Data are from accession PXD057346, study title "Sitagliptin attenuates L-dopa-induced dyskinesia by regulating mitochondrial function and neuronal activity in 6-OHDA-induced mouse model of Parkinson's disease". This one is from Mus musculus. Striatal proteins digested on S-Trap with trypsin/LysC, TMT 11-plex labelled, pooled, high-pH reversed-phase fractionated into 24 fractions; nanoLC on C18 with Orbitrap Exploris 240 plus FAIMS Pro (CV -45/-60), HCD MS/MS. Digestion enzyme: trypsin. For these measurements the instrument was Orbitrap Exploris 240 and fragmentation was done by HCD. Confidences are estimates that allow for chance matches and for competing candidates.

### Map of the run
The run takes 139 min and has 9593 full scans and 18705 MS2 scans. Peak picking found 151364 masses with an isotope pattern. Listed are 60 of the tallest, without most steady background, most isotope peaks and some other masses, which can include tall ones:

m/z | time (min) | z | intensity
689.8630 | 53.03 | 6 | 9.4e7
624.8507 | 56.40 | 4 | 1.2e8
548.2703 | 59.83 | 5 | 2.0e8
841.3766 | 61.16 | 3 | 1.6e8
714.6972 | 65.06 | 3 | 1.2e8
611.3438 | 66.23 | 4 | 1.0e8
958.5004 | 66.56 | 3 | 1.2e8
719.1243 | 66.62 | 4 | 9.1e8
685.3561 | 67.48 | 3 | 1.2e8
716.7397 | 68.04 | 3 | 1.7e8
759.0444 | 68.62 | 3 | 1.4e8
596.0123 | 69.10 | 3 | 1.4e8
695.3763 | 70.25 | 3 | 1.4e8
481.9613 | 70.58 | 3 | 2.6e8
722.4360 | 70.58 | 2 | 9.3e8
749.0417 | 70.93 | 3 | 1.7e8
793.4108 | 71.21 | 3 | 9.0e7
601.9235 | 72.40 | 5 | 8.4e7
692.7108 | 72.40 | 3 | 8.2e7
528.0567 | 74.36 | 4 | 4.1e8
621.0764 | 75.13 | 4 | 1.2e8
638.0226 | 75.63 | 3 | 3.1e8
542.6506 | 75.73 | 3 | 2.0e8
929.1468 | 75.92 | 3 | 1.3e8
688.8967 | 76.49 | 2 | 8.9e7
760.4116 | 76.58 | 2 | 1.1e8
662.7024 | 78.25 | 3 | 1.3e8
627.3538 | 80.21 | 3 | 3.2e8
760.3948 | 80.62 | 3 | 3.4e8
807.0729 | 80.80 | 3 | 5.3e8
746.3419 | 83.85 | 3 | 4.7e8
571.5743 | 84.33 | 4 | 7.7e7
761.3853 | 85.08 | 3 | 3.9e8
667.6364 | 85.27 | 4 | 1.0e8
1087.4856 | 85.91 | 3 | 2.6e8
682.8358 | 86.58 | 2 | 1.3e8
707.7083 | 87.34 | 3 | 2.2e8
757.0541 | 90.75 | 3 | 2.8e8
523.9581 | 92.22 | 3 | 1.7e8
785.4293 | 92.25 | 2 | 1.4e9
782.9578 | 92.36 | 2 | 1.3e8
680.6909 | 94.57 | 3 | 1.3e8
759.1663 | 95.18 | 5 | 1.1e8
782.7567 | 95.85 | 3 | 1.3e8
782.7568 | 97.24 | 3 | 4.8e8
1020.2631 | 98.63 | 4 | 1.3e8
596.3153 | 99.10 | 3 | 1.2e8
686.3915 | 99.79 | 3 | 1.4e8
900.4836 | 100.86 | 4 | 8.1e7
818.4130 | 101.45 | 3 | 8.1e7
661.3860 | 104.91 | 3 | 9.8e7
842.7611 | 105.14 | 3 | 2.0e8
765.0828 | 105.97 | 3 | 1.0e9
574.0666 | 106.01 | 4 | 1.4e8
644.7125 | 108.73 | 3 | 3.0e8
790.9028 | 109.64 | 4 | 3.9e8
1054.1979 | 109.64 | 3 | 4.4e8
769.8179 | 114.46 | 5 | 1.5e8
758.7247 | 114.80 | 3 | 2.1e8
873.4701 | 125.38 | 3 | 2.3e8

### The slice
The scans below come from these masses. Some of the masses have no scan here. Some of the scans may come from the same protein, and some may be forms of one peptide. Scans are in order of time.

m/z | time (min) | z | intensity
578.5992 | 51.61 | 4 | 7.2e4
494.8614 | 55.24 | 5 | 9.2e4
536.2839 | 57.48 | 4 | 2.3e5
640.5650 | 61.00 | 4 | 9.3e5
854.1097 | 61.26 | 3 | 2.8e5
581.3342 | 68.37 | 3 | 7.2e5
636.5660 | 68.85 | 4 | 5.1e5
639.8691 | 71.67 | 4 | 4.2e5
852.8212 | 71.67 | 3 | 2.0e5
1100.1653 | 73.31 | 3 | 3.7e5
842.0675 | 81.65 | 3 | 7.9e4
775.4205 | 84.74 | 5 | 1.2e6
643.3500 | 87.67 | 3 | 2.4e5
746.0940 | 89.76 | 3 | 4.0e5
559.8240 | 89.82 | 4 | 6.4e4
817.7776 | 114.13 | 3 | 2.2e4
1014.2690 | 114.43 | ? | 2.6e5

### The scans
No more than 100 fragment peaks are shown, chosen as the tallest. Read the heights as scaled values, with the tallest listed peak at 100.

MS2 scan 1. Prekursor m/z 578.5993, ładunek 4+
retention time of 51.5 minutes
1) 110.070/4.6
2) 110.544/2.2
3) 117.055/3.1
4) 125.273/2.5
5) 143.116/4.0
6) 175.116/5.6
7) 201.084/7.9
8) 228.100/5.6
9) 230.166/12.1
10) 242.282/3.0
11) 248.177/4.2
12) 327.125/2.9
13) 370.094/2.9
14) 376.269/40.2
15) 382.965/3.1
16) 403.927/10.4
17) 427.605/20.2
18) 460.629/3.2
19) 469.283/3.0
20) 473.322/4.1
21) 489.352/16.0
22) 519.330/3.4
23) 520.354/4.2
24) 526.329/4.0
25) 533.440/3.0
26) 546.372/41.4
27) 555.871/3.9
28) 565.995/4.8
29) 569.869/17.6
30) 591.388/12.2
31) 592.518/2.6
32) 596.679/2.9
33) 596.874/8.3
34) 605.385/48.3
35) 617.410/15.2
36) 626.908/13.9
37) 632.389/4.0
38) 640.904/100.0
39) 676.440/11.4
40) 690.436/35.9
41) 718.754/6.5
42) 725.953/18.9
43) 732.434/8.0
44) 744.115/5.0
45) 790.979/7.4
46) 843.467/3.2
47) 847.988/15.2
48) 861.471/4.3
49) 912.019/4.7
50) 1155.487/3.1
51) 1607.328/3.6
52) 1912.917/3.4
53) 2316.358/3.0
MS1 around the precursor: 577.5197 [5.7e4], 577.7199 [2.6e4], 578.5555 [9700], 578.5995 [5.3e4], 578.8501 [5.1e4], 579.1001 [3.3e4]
Rank 1: (tmt)-RK(tmt)APGVAAAVAEDAGLK(tmt), 0.99
Source protein: DCN1-like protein 5 (Dcun1d5, Q9CXV9)
Interpreted peaks: {"376.269": "y1 +K(tmt)", "489.352": "y2 +L", "546.372": "y3 +G", "617.410": "y4 +A", "732.434": "y5 +D", "861.471": "y6 +E", "569.869": "b7²⁺", "605.385": "b8²⁺ +A", "403.927": "b8³⁺", "640.904": "b9²⁺ +A", "427.605": "b9³⁺", "690.436": "b10²⁺ +V", "460.629": "b10³⁺", "725.953": "b11²⁺ +A", "847.988": "b13²⁺ +ED", "912.019": "b15²⁺ +AG", "843.467": "y6-H2O", "596.874": "b8-NH3²⁺", "632.389": "b9-NH3²⁺", "201.084": "internal AE", "230.166": "cleaved tag"}

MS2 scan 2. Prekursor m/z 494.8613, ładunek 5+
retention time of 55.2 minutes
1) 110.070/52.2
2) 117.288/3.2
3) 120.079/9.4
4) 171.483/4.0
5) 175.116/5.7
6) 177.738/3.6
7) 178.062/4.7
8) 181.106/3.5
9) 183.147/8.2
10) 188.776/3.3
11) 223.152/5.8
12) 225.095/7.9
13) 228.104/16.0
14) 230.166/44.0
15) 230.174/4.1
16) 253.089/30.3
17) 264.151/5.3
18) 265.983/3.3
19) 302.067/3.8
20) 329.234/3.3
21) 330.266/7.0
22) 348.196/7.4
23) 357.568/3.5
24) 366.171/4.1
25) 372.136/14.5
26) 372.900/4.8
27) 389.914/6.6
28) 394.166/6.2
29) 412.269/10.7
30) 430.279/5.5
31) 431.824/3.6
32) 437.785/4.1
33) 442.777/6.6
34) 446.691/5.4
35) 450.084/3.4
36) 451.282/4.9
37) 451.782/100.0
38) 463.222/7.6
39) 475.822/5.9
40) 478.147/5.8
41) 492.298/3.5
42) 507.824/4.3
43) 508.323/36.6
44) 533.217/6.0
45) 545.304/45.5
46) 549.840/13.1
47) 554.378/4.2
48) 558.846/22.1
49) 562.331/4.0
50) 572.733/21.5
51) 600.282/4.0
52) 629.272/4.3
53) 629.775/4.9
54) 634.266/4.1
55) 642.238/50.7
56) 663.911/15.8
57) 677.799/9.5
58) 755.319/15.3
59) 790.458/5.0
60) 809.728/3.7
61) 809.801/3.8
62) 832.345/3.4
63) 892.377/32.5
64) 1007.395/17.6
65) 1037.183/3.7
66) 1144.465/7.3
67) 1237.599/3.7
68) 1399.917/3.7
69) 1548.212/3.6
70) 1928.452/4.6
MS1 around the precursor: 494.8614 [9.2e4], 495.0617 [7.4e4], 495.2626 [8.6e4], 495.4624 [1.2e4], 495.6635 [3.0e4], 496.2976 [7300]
Rank 1: (tmt)-VTDK(tmt)LTPIHDHIFC(cam)C(cam)R, 0.99
Source protein: Proteasome subunit beta type-6 (Psmb6, Q60692)
Interpreted peaks: {"175.116": "y1 +R", "642.238": "y4 +FC(cam)C(cam)", "755.319": "y5 +I", "892.377": "y6 +H", "446.691": "y6²⁺", "1007.395": "y7 +D", "1144.465": "y8 +H", "572.733": "y8²⁺", "629.272": "y9²⁺ +I", "677.799": "y10²⁺ +P", "329.234": "b1 +(tmt)-V", "430.279": "b2 +T", "545.304": "b3 +D", "451.782": "b4²⁺ +K(tmt)", "508.323": "b5²⁺ +L", "558.846": "b6²⁺ +T", "663.911": "b8²⁺ +PI", "478.147": "y3-NH3", "412.269": "b2-H2O", "442.777": "b4-H2O²⁺", "549.840": "b6-H2O²⁺", "225.095": "internal HD-CO", "253.089": "internal HD", "348.196": "internal PIH", "366.171": "internal IHD", "463.222": "internal PIHD", "600.282": "internal PIHDH", "110.070": "Imm-H", "120.079": "Imm-F", "230.166": "cleaved tag", "629.775": "y9²⁺ iso1"}

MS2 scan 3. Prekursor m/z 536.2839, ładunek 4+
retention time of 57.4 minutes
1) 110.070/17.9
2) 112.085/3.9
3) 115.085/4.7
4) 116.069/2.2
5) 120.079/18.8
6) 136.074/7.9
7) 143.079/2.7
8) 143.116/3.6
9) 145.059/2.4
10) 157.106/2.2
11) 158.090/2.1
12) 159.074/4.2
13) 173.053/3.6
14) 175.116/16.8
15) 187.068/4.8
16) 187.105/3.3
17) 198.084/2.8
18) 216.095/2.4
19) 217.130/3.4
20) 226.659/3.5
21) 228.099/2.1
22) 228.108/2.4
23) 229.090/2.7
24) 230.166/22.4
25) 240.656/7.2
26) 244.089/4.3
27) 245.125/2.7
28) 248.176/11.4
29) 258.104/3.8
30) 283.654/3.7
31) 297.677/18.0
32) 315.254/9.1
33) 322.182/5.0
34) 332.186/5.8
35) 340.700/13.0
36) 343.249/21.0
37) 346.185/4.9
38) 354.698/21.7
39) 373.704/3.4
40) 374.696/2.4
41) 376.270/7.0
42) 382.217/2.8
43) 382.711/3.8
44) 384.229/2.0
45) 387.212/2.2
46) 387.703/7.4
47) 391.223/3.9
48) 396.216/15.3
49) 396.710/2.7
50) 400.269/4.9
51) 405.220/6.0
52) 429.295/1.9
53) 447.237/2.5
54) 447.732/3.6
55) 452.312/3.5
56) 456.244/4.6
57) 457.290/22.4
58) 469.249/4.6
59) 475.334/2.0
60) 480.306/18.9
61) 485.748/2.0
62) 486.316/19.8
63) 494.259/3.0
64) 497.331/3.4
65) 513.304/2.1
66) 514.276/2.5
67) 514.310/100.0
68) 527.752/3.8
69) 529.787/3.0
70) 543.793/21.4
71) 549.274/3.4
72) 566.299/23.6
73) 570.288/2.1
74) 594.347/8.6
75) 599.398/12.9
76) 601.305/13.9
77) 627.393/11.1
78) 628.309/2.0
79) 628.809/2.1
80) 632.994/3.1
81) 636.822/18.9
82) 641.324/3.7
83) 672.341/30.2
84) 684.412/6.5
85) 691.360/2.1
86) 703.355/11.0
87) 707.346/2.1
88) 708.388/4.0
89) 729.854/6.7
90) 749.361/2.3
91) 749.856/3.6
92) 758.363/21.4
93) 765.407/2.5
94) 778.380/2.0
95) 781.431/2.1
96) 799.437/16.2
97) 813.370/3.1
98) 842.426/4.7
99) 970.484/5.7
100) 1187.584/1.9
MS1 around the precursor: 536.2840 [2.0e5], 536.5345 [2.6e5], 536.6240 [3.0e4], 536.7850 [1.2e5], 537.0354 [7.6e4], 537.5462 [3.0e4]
Rank 1: (tmt)-IGGGLGDAADVQRHPFFR, 0.99
Source protein: Ribosomal protein S6 kinase beta-2 (Rps6kb2, Q9Z1M4)
Interpreted peaks: {"175.116": "y1 +R", "322.182": "y2 +F", "469.249": "y3 +F", "566.299": "y4 +P", "283.654": "y4²⁺", "703.355": "y5 +H", "494.259": "y7²⁺ +QR", "543.793": "y8²⁺ +V", "601.305": "y9²⁺ +D", "636.822": "y10²⁺ +A", "672.341": "y11²⁺ +A", "729.854": "y12²⁺ +D", "758.363": "y13²⁺ +G", "343.249": "b1 +(tmt)-I", "400.269": "b2 +G", "457.290": "b3 +G", "514.310": "b4 +G", "627.393": "b5 +L", "684.412": "b6 +G", "799.437": "b7 +D", "157.106": "y1-H2O", "158.090": "y1-NH3", "549.274": "y4-NH3", "842.426": "y6-NH3", "970.484": "y7-NH3", "485.748": "y7-NH3²⁺", "628.309": "y10-NH3²⁺", "749.361": "y13-H2O²⁺", "749.856": "y13-NH3²⁺", "781.431": "b7-H2O", "315.254": "a1", "429.295": "a3", "486.316": "a4", "599.398": "a5", "115.085": "internal AA-CO", "143.079": "internal AA", "145.059": "internal GD-CO", "159.074": "internal DA-CO", "173.053": "internal GD", "187.068": "internal DA", "217.130": "internal PF-CO", "244.089": "internal GDA", "245.125": "internal PF", "258.104": "internal DAA", "384.229": "internal VQR", "110.070": "Imm-H", "112.085": "Imm-R-NH3", "120.079": "Imm-F", "230.166": "cleaved tag", "628.809": "y10-NH3²⁺ iso1"}

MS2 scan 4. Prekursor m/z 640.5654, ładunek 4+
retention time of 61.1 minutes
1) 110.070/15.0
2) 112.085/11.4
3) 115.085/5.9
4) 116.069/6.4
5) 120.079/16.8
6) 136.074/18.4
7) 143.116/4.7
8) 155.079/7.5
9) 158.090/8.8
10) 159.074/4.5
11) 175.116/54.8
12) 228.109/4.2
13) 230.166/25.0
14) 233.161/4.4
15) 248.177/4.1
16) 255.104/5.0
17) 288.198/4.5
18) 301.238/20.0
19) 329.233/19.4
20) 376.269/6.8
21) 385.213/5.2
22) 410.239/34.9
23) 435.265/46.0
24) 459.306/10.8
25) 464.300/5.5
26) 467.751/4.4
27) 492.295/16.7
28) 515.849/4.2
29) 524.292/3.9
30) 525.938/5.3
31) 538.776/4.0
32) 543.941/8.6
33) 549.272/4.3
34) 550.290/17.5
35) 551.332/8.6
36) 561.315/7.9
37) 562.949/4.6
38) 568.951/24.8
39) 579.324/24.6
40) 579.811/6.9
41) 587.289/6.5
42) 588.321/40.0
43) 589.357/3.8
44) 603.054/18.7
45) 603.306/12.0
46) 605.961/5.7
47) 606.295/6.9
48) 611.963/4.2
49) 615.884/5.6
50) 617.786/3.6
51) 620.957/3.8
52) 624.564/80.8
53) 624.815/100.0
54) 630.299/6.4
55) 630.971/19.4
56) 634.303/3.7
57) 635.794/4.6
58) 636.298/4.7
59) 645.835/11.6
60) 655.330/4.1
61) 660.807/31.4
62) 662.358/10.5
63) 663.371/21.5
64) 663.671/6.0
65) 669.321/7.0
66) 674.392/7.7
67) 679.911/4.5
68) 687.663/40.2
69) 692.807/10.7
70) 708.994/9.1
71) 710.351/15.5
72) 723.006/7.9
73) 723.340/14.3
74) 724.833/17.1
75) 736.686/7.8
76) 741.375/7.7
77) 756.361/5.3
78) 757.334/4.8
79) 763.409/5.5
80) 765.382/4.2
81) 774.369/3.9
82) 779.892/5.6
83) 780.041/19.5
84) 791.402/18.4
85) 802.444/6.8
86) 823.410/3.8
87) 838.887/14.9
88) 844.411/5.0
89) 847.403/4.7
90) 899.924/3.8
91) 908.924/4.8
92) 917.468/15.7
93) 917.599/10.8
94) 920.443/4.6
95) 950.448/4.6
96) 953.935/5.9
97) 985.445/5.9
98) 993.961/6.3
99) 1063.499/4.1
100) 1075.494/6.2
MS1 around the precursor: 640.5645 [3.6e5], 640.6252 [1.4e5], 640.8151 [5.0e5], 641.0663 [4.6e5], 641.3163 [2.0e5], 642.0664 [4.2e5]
Rank 1: (tmt)-VYSM(ox)EEREDQIDRLDFIR, 0.99
Source protein: Mitofusin-1 (Mfn1, Q811U4)
Interpreted peaks: {"175.116": "y1 +R", "288.198": "y2 +I", "435.265": "y3 +F", "550.290": "y4 +D", "663.371": "y5 +L", "410.239": "y6²⁺ +R", "467.751": "y7²⁺ +D", "524.292": "y8²⁺ +I", "588.321": "y9²⁺ +Q", "645.835": "y10²⁺ +D", "710.351": "y11²⁺ +E", "525.938": "y12³⁺ +R", "568.951": "y13³⁺ +E", "611.963": "y14³⁺ +E", "329.233": "b1 +(tmt)-V", "492.295": "b2 +Y", "579.324": "b3 +S", "692.807": "b9²⁺", "708.994": "b15³⁺", "158.090": "y1-NH3", "802.444": "y6-NH3", "917.468": "y7-NH3", "579.811": "y9-NH3²⁺", "779.892": "y12-NH3²⁺", "844.411": "y13-NH3²⁺", "908.924": "y14-NH3²⁺", "561.315": "b3-H2O", "662.358": "b4-CH4SO", "791.402": "b5-CH4SO", "920.443": "b6-CH4SO", "301.238": "a1", "464.300": "a2", "551.332": "a3", "624.564": "prec-CH4SO⁴⁺", "385.213": "internal IDR", "112.085": "Imm-R-NH3", "120.079": "Imm-F", "136.074": "Imm-Y", "230.166": "cleaved tag", "624.815": "prec-CH4SO⁴⁺ iso1"}

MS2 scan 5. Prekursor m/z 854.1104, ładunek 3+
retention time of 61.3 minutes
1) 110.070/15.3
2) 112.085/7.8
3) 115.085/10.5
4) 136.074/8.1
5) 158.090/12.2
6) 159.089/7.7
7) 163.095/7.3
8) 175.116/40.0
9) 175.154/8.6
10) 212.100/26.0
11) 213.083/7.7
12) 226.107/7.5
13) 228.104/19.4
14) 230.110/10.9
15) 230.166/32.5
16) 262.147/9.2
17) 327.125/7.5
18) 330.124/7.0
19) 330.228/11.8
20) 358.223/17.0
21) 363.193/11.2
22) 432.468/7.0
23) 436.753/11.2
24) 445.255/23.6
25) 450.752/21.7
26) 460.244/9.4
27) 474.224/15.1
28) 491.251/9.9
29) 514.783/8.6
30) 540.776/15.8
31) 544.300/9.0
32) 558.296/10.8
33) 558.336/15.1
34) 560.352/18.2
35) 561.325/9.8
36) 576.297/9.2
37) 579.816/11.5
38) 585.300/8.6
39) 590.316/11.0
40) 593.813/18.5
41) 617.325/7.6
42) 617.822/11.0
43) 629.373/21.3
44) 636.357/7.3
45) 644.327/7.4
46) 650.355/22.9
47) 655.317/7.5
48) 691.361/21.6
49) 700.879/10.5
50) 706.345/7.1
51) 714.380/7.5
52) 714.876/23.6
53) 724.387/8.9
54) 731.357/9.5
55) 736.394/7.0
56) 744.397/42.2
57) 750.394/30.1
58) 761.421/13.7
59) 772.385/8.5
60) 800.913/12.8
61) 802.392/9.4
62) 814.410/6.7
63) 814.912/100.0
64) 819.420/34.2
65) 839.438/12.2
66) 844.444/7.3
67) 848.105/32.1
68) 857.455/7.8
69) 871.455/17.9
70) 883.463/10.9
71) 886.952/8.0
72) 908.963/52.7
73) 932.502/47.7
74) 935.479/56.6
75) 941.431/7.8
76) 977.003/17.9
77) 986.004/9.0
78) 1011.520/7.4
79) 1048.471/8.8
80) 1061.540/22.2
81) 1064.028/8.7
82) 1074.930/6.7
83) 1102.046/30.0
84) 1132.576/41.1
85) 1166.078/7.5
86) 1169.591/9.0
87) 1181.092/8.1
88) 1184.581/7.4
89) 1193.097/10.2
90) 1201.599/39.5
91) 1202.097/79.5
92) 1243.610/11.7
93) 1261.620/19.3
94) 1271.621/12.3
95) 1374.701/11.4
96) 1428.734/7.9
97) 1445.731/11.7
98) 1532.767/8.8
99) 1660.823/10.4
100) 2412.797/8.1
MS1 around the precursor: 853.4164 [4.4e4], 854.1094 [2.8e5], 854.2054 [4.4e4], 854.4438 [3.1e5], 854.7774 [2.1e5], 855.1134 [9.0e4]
Rank 1: (tmt)-QSIADRQSALEAELQTVQTSR, 0.99
Source protein: Utrophin (Utrn, E9Q6R7)
Interpreted peaks: {"175.116": "y1 +R", "262.147": "y2 +S", "363.193": "y3 +T", "491.251": "y4 +Q", "590.316": "y5 +V", "691.361": "y6 +T", "819.420": "y7 +Q", "932.502": "y8 +L", "1061.540": "y9 +E", "1132.576": "y10 +A", "1261.620": "y11 +E", "1374.701": "y12 +L", "1445.731": "y13 +A", "1532.767": "y14 +S", "1660.823": "y15 +Q", "908.963": "y16²⁺ +R", "1102.046": "y20²⁺", "358.223": "b1 +(tmt)-Q", "445.255": "b2 +S", "558.336": "b3 +I", "629.373": "b4 +A", "744.397": "b5 +D", "450.752": "b6²⁺ +R", "514.783": "b7²⁺ +Q", "558.296": "b8²⁺ +S", "593.813": "b9²⁺ +A", "650.355": "b10²⁺ +L", "1428.734": "b11 +E", "714.876": "b11²⁺", "750.394": "b12²⁺ +A", "814.912": "b13²⁺ +E", "871.455": "b14²⁺ +L", "935.479": "b15²⁺ +Q", "986.004": "b16²⁺ +T", "158.090": "y1-NH3", "474.224": "y4-NH3", "802.392": "y7-NH3", "1243.610": "y11-H2O", "883.463": "b6-NH3", "1011.520": "b7-NH3", "1169.591": "b9-NH3", "585.300": "b9-NH3²⁺", "977.003": "b16-H2O²⁺", "330.228": "a1", "848.105": "prec-H2O³⁺", "212.100": "internal QT-H2O", "230.110": "internal QT", "330.124": "internal EAE", "112.085": "Imm-R-NH3", "230.166": "cleaved tag"}

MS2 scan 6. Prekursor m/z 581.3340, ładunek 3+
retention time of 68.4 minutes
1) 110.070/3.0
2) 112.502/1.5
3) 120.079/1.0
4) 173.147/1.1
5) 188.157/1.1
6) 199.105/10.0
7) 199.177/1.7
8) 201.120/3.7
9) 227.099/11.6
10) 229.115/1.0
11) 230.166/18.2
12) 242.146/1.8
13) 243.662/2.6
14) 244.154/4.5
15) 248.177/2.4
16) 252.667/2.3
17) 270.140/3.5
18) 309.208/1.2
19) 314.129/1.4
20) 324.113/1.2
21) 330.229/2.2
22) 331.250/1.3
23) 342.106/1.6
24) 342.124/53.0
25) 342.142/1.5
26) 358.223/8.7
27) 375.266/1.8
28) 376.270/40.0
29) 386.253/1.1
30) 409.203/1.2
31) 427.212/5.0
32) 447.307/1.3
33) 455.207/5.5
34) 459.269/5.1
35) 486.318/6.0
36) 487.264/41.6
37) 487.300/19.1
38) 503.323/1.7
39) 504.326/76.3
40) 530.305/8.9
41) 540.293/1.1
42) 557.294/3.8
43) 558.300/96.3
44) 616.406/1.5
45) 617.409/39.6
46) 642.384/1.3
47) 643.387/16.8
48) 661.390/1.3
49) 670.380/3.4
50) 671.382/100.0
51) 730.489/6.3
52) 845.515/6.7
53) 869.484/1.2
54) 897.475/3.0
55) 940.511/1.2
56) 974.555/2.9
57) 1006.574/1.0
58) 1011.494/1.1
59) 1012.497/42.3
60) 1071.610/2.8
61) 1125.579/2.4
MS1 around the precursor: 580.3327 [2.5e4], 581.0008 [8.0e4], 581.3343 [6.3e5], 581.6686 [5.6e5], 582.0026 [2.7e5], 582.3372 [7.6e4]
Rank 1: (tmt)-QEAIPEDIIQK(tmt), 0.99
Source protein: Insulin-degrading enzyme (Ide, Q8CGB9)
Interpreted peaks: {"376.270": "y1 +K(tmt)", "504.326": "y2 +Q", "252.667": "y2²⁺", "617.409": "y3 +I", "309.208": "y3²⁺", "730.489": "y4 +I", "845.515": "y5 +D", "974.555": "y6 +E", "1071.610": "y7 +P", "358.223": "b1 +(tmt)-Q", "487.264": "b2 +E", "558.300": "b3 +A", "671.382": "b4 +I", "897.475": "b6 +PE", "1012.497": "b7 +D", "1125.579": "b8 +I", "486.318": "y2-H2O", "487.300": "y2-NH3", "244.154": "y2-NH3²⁺", "540.293": "b3-H2O", "330.229": "a1", "459.269": "a2", "530.305": "a3", "643.387": "a4", "869.484": "a6", "199.105": "internal PE-CO", "201.120": "internal DI-CO", "227.099": "internal PE", "229.115": "internal DI", "242.146": "internal IQ", "324.113": "internal PED-H2O", "342.124": "internal PED", "455.207": "internal IPED", "230.166": "cleaved tag"}

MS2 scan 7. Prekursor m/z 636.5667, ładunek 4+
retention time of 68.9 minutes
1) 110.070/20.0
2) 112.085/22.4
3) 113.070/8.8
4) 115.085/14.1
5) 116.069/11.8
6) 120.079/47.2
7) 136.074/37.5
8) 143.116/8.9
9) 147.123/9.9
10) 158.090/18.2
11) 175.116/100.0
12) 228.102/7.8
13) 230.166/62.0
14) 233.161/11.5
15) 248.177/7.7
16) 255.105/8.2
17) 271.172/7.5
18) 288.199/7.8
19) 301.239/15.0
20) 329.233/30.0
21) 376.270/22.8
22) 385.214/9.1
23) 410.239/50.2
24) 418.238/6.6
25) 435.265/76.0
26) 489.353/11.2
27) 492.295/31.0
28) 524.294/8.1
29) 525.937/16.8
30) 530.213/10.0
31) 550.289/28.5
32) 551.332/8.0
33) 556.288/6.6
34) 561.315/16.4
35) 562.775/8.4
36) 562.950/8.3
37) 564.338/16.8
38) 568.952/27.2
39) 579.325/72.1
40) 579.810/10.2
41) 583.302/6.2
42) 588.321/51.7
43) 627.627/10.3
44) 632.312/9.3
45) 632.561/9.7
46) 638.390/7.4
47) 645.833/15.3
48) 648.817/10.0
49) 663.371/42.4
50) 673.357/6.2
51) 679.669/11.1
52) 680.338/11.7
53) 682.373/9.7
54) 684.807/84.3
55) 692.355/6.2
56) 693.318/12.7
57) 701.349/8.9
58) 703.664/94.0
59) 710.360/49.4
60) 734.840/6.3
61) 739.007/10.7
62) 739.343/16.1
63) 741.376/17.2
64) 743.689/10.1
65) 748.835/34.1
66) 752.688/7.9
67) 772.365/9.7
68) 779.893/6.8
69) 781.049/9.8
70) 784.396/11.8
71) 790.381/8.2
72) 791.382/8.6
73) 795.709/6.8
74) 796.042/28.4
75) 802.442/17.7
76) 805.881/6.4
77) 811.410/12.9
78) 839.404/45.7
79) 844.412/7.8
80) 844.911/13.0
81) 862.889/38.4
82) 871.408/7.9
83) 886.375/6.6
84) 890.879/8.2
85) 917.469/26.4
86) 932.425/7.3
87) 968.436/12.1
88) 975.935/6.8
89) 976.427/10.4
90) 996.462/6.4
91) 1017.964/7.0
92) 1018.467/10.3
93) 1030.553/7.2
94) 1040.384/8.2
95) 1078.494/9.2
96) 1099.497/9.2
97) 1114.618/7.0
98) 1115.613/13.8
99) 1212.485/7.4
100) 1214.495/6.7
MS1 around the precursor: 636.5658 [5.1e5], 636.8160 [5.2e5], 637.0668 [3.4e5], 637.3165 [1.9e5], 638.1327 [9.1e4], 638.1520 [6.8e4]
Compared with scan 4, this peptide measures about 15.99 Da lighter. Recurring here: that scan's y4, y5, y6²⁺, y8²⁺, y9²⁺, y10²⁺, y12³⁺ and y13³⁺. Shifted by that mass, divided by the ion's charge: that scan's b9²⁺ to 684.807, b15³⁺ to 703.664.
Rank 1: (tmt)-VYSMEEREDQIDRLDFIR, 0.99
Source protein: Mitofusin-1 (Mfn1, Q811U4)
Interpreted peaks: {"175.116": "y1 +R", "288.199": "y2 +I", "435.265": "y3 +F", "550.289": "y4 +D", "663.371": "y5 +L", "410.239": "y6²⁺ +R", "524.294": "y8²⁺ +ID", "588.321": "y9²⁺ +Q", "645.833": "y10²⁺ +D", "525.937": "y12³⁺ +RE", "568.952": "y13³⁺ +E", "739.007": "y17³⁺", "329.233": "b1 +(tmt)-V", "492.295": "b2 +Y", "579.325": "b3 +S", "710.360": "b4 +M", "839.404": "b5 +E", "968.436": "b6 +E", "562.775": "b7²⁺ +R", "684.807": "b9²⁺ +ED", "748.835": "b10²⁺ +Q", "862.889": "b12²⁺ +ID", "627.627": "b13³⁺ +R", "703.664": "b15³⁺ +LD", "752.688": "b16³⁺ +F", "790.381": "b17³⁺ +I", "158.090": "y1-NH3", "271.172": "y2-NH3", "418.238": "y3-NH3", "802.442": "y6-NH3", "917.469": "y7-NH3", "1030.553": "y8-NH3", "579.810": "y9-NH3²⁺", "701.349": "y11-H2O²⁺", "779.893": "y12-NH3²⁺", "844.412": "y13-NH3²⁺", "1017.964": "y16-NH3²⁺", "1099.497": "y17-NH3²⁺", "561.315": "b3-H2O", "692.355": "b4-H2O", "932.425": "b13-NH3²⁺", "301.239": "a1", "551.332": "a3", "682.373": "a4", "811.410": "a5", "632.312": "prec-NH3⁴⁺", "385.214": "internal IDR", "530.213": "internal ERED", "112.085": "Imm-R-NH3", "120.079": "Imm-F", "136.074": "Imm-Y", "230.166": "cleaved tag", "632.561": "prec-NH3⁴⁺ iso1", "739.343": "y17³⁺ iso1", "844.911": "y13-NH3²⁺ iso1", "1018.467": "y16-NH3²⁺ iso1"}

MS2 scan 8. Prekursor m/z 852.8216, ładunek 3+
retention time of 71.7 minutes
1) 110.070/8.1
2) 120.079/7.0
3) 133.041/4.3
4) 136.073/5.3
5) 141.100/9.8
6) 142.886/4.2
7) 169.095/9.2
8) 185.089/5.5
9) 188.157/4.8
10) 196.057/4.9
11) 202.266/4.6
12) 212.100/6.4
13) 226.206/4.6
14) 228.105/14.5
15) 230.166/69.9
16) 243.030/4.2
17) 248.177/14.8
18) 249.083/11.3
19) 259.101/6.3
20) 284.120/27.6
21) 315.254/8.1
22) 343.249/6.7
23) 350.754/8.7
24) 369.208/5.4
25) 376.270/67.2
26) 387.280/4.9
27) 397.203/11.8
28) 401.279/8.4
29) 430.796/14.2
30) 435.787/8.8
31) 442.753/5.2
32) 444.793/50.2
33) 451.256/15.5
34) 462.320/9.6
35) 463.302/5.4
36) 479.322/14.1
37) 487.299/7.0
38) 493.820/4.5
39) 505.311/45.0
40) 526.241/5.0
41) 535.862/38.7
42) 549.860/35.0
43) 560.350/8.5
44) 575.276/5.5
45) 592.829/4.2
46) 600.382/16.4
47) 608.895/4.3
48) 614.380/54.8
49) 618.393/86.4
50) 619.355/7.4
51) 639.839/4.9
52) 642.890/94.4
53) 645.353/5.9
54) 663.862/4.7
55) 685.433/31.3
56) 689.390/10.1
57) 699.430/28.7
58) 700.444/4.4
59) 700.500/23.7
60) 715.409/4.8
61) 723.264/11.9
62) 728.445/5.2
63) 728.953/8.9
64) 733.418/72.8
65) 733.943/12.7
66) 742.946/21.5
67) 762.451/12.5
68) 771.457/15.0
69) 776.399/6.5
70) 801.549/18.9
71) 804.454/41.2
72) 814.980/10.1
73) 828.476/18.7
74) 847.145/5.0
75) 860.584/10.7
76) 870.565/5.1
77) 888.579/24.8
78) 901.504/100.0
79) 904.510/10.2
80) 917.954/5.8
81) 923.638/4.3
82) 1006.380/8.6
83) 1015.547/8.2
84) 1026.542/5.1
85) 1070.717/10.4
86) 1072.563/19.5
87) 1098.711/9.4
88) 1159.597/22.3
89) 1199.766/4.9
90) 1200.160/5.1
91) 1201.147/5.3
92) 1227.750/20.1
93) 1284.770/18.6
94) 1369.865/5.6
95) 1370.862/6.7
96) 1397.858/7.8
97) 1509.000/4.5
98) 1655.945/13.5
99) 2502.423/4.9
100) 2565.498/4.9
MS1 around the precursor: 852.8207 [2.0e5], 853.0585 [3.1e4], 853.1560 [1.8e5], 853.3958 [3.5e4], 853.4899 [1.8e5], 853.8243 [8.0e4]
Rank 1: (tmt)-LK(tmt)TSPIEGLSGNPADLEK(tmt), 0.99
Source protein: Plasma membrane calcium-transporting ATPase 4 (Atp2b4, Q6Q477)
Interpreted peaks: {"376.270": "y1 +K(tmt)", "505.311": "y2 +E", "618.393": "y3 +L", "733.418": "y4 +D", "804.454": "y5 +A", "901.504": "y6 +P", "451.256": "y6²⁺", "1015.547": "y7 +N", "1072.563": "y8 +G", "1159.597": "y9 +S", "343.249": "b1 +(tmt)-L", "700.500": "b2 +K(tmt)", "350.754": "b2²⁺", "801.549": "b3 +T", "401.279": "b3²⁺", "888.579": "b4 +S", "444.793": "b4²⁺", "1098.711": "b6 +PI", "549.860": "b6²⁺", "1227.750": "b7 +E", "614.380": "b7²⁺", "1284.770": "b8 +G", "642.890": "b8²⁺", "1397.858": "b9 +L", "699.430": "b9²⁺", "742.946": "b10²⁺ +S", "771.457": "b11²⁺ +G", "1655.945": "b12 +N", "828.476": "b12²⁺", "487.299": "y2-H2O", "600.382": "y3-H2O", "715.409": "y4-H2O", "870.565": "b4-H2O", "435.787": "b4-H2O²⁺", "733.943": "b10-H2O²⁺", "762.451": "b11-H2O²⁺", "315.254": "a1", "860.584": "a4", "1070.717": "a6", "1199.766": "a7", "1369.865": "a9", "847.145": "prec-NH3³⁺", "141.100": "internal PA-CO", "169.095": "internal PA", "185.089": "internal SP", "212.100": "internal NP", "259.101": "internal SGN", "284.120": "internal PAD", "397.203": "internal PIEG", "526.241": "internal PADLE", "230.166": "cleaved tag", "1370.862": "a9 iso1"}

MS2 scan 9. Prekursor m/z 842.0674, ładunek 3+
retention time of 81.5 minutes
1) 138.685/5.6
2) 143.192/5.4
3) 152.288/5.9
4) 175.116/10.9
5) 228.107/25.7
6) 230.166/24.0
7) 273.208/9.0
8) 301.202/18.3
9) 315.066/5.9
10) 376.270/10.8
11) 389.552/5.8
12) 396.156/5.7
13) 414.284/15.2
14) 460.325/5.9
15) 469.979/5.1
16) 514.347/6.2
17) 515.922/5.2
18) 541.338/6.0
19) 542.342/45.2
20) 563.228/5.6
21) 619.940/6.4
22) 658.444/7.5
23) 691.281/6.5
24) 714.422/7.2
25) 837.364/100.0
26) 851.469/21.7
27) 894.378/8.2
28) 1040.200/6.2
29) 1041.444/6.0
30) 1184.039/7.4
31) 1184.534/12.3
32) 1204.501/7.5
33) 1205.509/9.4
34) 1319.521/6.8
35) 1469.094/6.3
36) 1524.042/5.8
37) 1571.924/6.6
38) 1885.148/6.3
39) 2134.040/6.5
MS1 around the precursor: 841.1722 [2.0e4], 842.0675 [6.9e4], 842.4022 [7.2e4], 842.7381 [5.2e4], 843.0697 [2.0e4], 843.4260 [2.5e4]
Rank 1: (tmt)-ALQPPDPTRDYFSLMNC(cam)NR, 0.99
Source protein: Iron-sulfur cluster co-chaperone protein HscB (Hscb, Q8K3A0)
Interpreted peaks: {"175.116": "y1 +R", "563.228": "y4 +NC(cam)N", "894.378": "y7 +SLM", "1041.444": "y8 +F", "1204.501": "y9 +Y", "1319.521": "y10 +D", "837.364": "y13²⁺ +PTR", "301.202": "b1 +(tmt)-A", "414.284": "b2 +L", "542.342": "b3 +Q", "851.469": "b6 +PPD", "273.208": "a1", "514.347": "a3", "230.166": "cleaved tag", "1205.509": "y9 iso1"}

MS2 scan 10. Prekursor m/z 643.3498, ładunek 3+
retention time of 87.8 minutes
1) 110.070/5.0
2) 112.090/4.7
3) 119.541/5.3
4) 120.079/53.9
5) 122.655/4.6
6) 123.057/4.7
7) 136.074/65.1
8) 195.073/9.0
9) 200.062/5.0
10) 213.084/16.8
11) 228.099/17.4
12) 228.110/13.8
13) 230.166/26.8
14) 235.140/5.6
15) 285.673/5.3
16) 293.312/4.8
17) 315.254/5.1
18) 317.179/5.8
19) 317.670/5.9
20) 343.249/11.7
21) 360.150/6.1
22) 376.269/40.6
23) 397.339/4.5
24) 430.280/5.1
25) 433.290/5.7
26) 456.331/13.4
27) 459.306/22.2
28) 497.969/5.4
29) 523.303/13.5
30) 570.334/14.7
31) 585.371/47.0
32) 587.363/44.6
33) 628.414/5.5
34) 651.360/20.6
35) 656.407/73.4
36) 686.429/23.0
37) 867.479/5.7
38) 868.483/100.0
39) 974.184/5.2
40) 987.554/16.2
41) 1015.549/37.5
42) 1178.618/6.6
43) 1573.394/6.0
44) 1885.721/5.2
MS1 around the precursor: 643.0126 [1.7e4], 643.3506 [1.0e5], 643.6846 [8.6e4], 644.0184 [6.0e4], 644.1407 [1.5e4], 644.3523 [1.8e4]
Rank 1: (tmt)-ILEAPDFYVQM(ox)K(tmt), 0.99
Source protein: Ankyrin repeat domain-containing protein 13A (Ankrd13a, Q80UP5)
Interpreted peaks: {"376.269": "y1 +K(tmt)", "523.303": "y2 +M(ox)", "651.360": "y3 +Q", "343.249": "b1 +(tmt)-I", "456.331": "b2 +L", "585.371": "b3 +E", "656.407": "b4 +A", "868.483": "b6 +PD", "1015.549": "b7 +F", "1178.618": "b8 +Y", "459.306": "y2-CH4SO", "587.363": "y3-CH4SO", "317.670": "y3-NH3²⁺", "686.429": "y4-CH4SO", "315.254": "a1", "628.414": "a4", "987.554": "a7", "213.084": "internal PD", "360.150": "internal PDF", "120.079": "Imm-F", "136.074": "Imm-Y", "230.166": "cleaved tag"}

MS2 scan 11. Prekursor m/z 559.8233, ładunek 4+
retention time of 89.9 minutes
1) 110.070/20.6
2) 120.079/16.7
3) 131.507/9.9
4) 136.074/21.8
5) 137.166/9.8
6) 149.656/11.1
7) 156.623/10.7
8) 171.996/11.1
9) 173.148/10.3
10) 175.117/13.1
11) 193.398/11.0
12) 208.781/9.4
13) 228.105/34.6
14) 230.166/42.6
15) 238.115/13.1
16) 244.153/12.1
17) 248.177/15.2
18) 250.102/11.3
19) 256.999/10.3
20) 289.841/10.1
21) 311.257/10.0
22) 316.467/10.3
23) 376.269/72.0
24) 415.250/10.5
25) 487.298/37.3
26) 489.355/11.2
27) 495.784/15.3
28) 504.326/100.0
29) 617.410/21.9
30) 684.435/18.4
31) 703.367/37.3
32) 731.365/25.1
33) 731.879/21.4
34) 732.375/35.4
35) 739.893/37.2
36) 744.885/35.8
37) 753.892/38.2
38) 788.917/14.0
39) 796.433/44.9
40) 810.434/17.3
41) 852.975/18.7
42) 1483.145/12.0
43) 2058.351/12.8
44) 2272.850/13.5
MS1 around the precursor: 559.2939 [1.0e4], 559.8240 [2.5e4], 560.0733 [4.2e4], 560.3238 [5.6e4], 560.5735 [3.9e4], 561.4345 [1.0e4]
Rank 1: (tmt)-GVTEDYLRLETLIQK(tmt), 0.98
Source protein: Proline-rich protein 5 (Prr5, Q812A5)
Interpreted peaks: {"376.269": "y1 +K(tmt)", "504.326": "y2 +Q", "617.410": "y3 +I", "487.298": "b3 +(tmt)-GVT", "731.365": "b5 +ED", "703.367": "b10²⁺", "753.892": "b11²⁺ +T", "810.434": "b12²⁺ +L", "244.153": "y2-NH3²⁺", "744.885": "b11-H2O²⁺", "136.074": "Imm-Y", "230.166": "cleaved tag"}

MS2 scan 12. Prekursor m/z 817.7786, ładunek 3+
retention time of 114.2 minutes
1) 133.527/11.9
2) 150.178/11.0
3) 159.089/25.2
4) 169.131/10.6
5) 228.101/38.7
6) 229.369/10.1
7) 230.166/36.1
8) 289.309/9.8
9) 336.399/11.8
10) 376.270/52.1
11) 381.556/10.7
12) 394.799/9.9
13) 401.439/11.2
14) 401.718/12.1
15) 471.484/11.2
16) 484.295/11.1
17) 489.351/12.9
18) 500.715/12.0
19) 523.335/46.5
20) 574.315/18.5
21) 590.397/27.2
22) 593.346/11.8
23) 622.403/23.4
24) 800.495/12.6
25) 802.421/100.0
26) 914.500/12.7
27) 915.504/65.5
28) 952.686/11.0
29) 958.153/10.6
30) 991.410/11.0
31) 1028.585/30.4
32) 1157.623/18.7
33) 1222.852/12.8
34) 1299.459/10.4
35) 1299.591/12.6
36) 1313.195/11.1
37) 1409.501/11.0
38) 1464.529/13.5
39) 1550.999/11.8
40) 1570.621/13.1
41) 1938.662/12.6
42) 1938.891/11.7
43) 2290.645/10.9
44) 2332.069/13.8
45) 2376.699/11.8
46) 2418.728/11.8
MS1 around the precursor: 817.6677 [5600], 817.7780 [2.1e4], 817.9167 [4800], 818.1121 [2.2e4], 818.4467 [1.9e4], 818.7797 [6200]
Rank 1: (tmt)-ALC(cam)LDLLELNTTNEVFK(tmt), 0.99
Source protein: Utrophin (Utrn, E9Q6R7)
Interpreted peaks: {"376.270": "y1 +K(tmt)", "523.335": "y2 +F", "622.403": "y3 +V", "574.315": "b3 +(tmt)-ALC(cam)", "802.421": "b5 +LD", "915.504": "b6 +L", "1028.585": "b7 +L", "1157.623": "b8 +E", "230.166": "cleaved tag"}

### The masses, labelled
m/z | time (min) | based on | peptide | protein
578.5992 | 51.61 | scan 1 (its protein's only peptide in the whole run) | (tmt)-RK(tmt)APGVAAAVAEDAGLK(tmt) | Dcun1d5 (rests on one peptide)
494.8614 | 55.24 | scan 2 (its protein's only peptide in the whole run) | (tmt)-VTDK(tmt)LTPIHDHIFC(cam)C(cam)R | Psmb6 (rests on one peptide)
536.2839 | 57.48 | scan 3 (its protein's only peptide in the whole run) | (tmt)-IGGGLGDAADVQRHPFFR | Rps6kb2 (rests on one peptide)
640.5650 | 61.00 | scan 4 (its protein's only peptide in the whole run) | (tmt)-VYSM(ox)EEREDQIDRLDFIR | Mfn1 (rests on one peptide)
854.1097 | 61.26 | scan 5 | (tmt)-QSIADRQSALEAELQTVQTSR | Utrn
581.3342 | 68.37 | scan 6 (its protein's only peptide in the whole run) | (tmt)-QEAIPEDIIQK(tmt) | Ide (rests on one peptide)
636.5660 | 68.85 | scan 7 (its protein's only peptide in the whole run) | (tmt)-VYSMEEREDQIDRLDFIR | Mfn1 (rests on one peptide)
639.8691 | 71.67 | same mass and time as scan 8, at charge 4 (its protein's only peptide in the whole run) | (tmt)-LK(tmt)TSPIEGLSGNPADLEK(tmt) | Atp2b4 (rests on one peptide)
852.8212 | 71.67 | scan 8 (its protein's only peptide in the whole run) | (tmt)-LK(tmt)TSPIEGLSGNPADLEK(tmt) | Atp2b4 (rests on one peptide)
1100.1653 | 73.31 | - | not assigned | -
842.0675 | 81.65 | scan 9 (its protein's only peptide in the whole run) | (tmt)-ALQPPDPTRDYFSLMNC(cam)NR | Hscb (rests on one peptide)
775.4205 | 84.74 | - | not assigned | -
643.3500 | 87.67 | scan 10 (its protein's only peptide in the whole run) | (tmt)-ILEAPDFYVQM(ox)K(tmt) | Ankrd13a (rests on one peptide)
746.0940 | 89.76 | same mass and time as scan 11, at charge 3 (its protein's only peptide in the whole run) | (tmt)-GVTEDYLRLETLIQK(tmt) | Prr5 (rests on one peptide)
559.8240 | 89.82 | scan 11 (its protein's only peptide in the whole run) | (tmt)-GVTEDYLRLETLIQK(tmt) | Prr5 (rests on one peptide)
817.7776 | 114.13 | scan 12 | (tmt)-ALC(cam)LDLLELNTTNEVFK(tmt) | Utrn
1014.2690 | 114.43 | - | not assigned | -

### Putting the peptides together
- Scans 5 and 12: 2 peptides of Utrophin (Utrn, E9Q6R7). These scans cover residues 2427-2447 and 2873-2889 of its 3430 residues.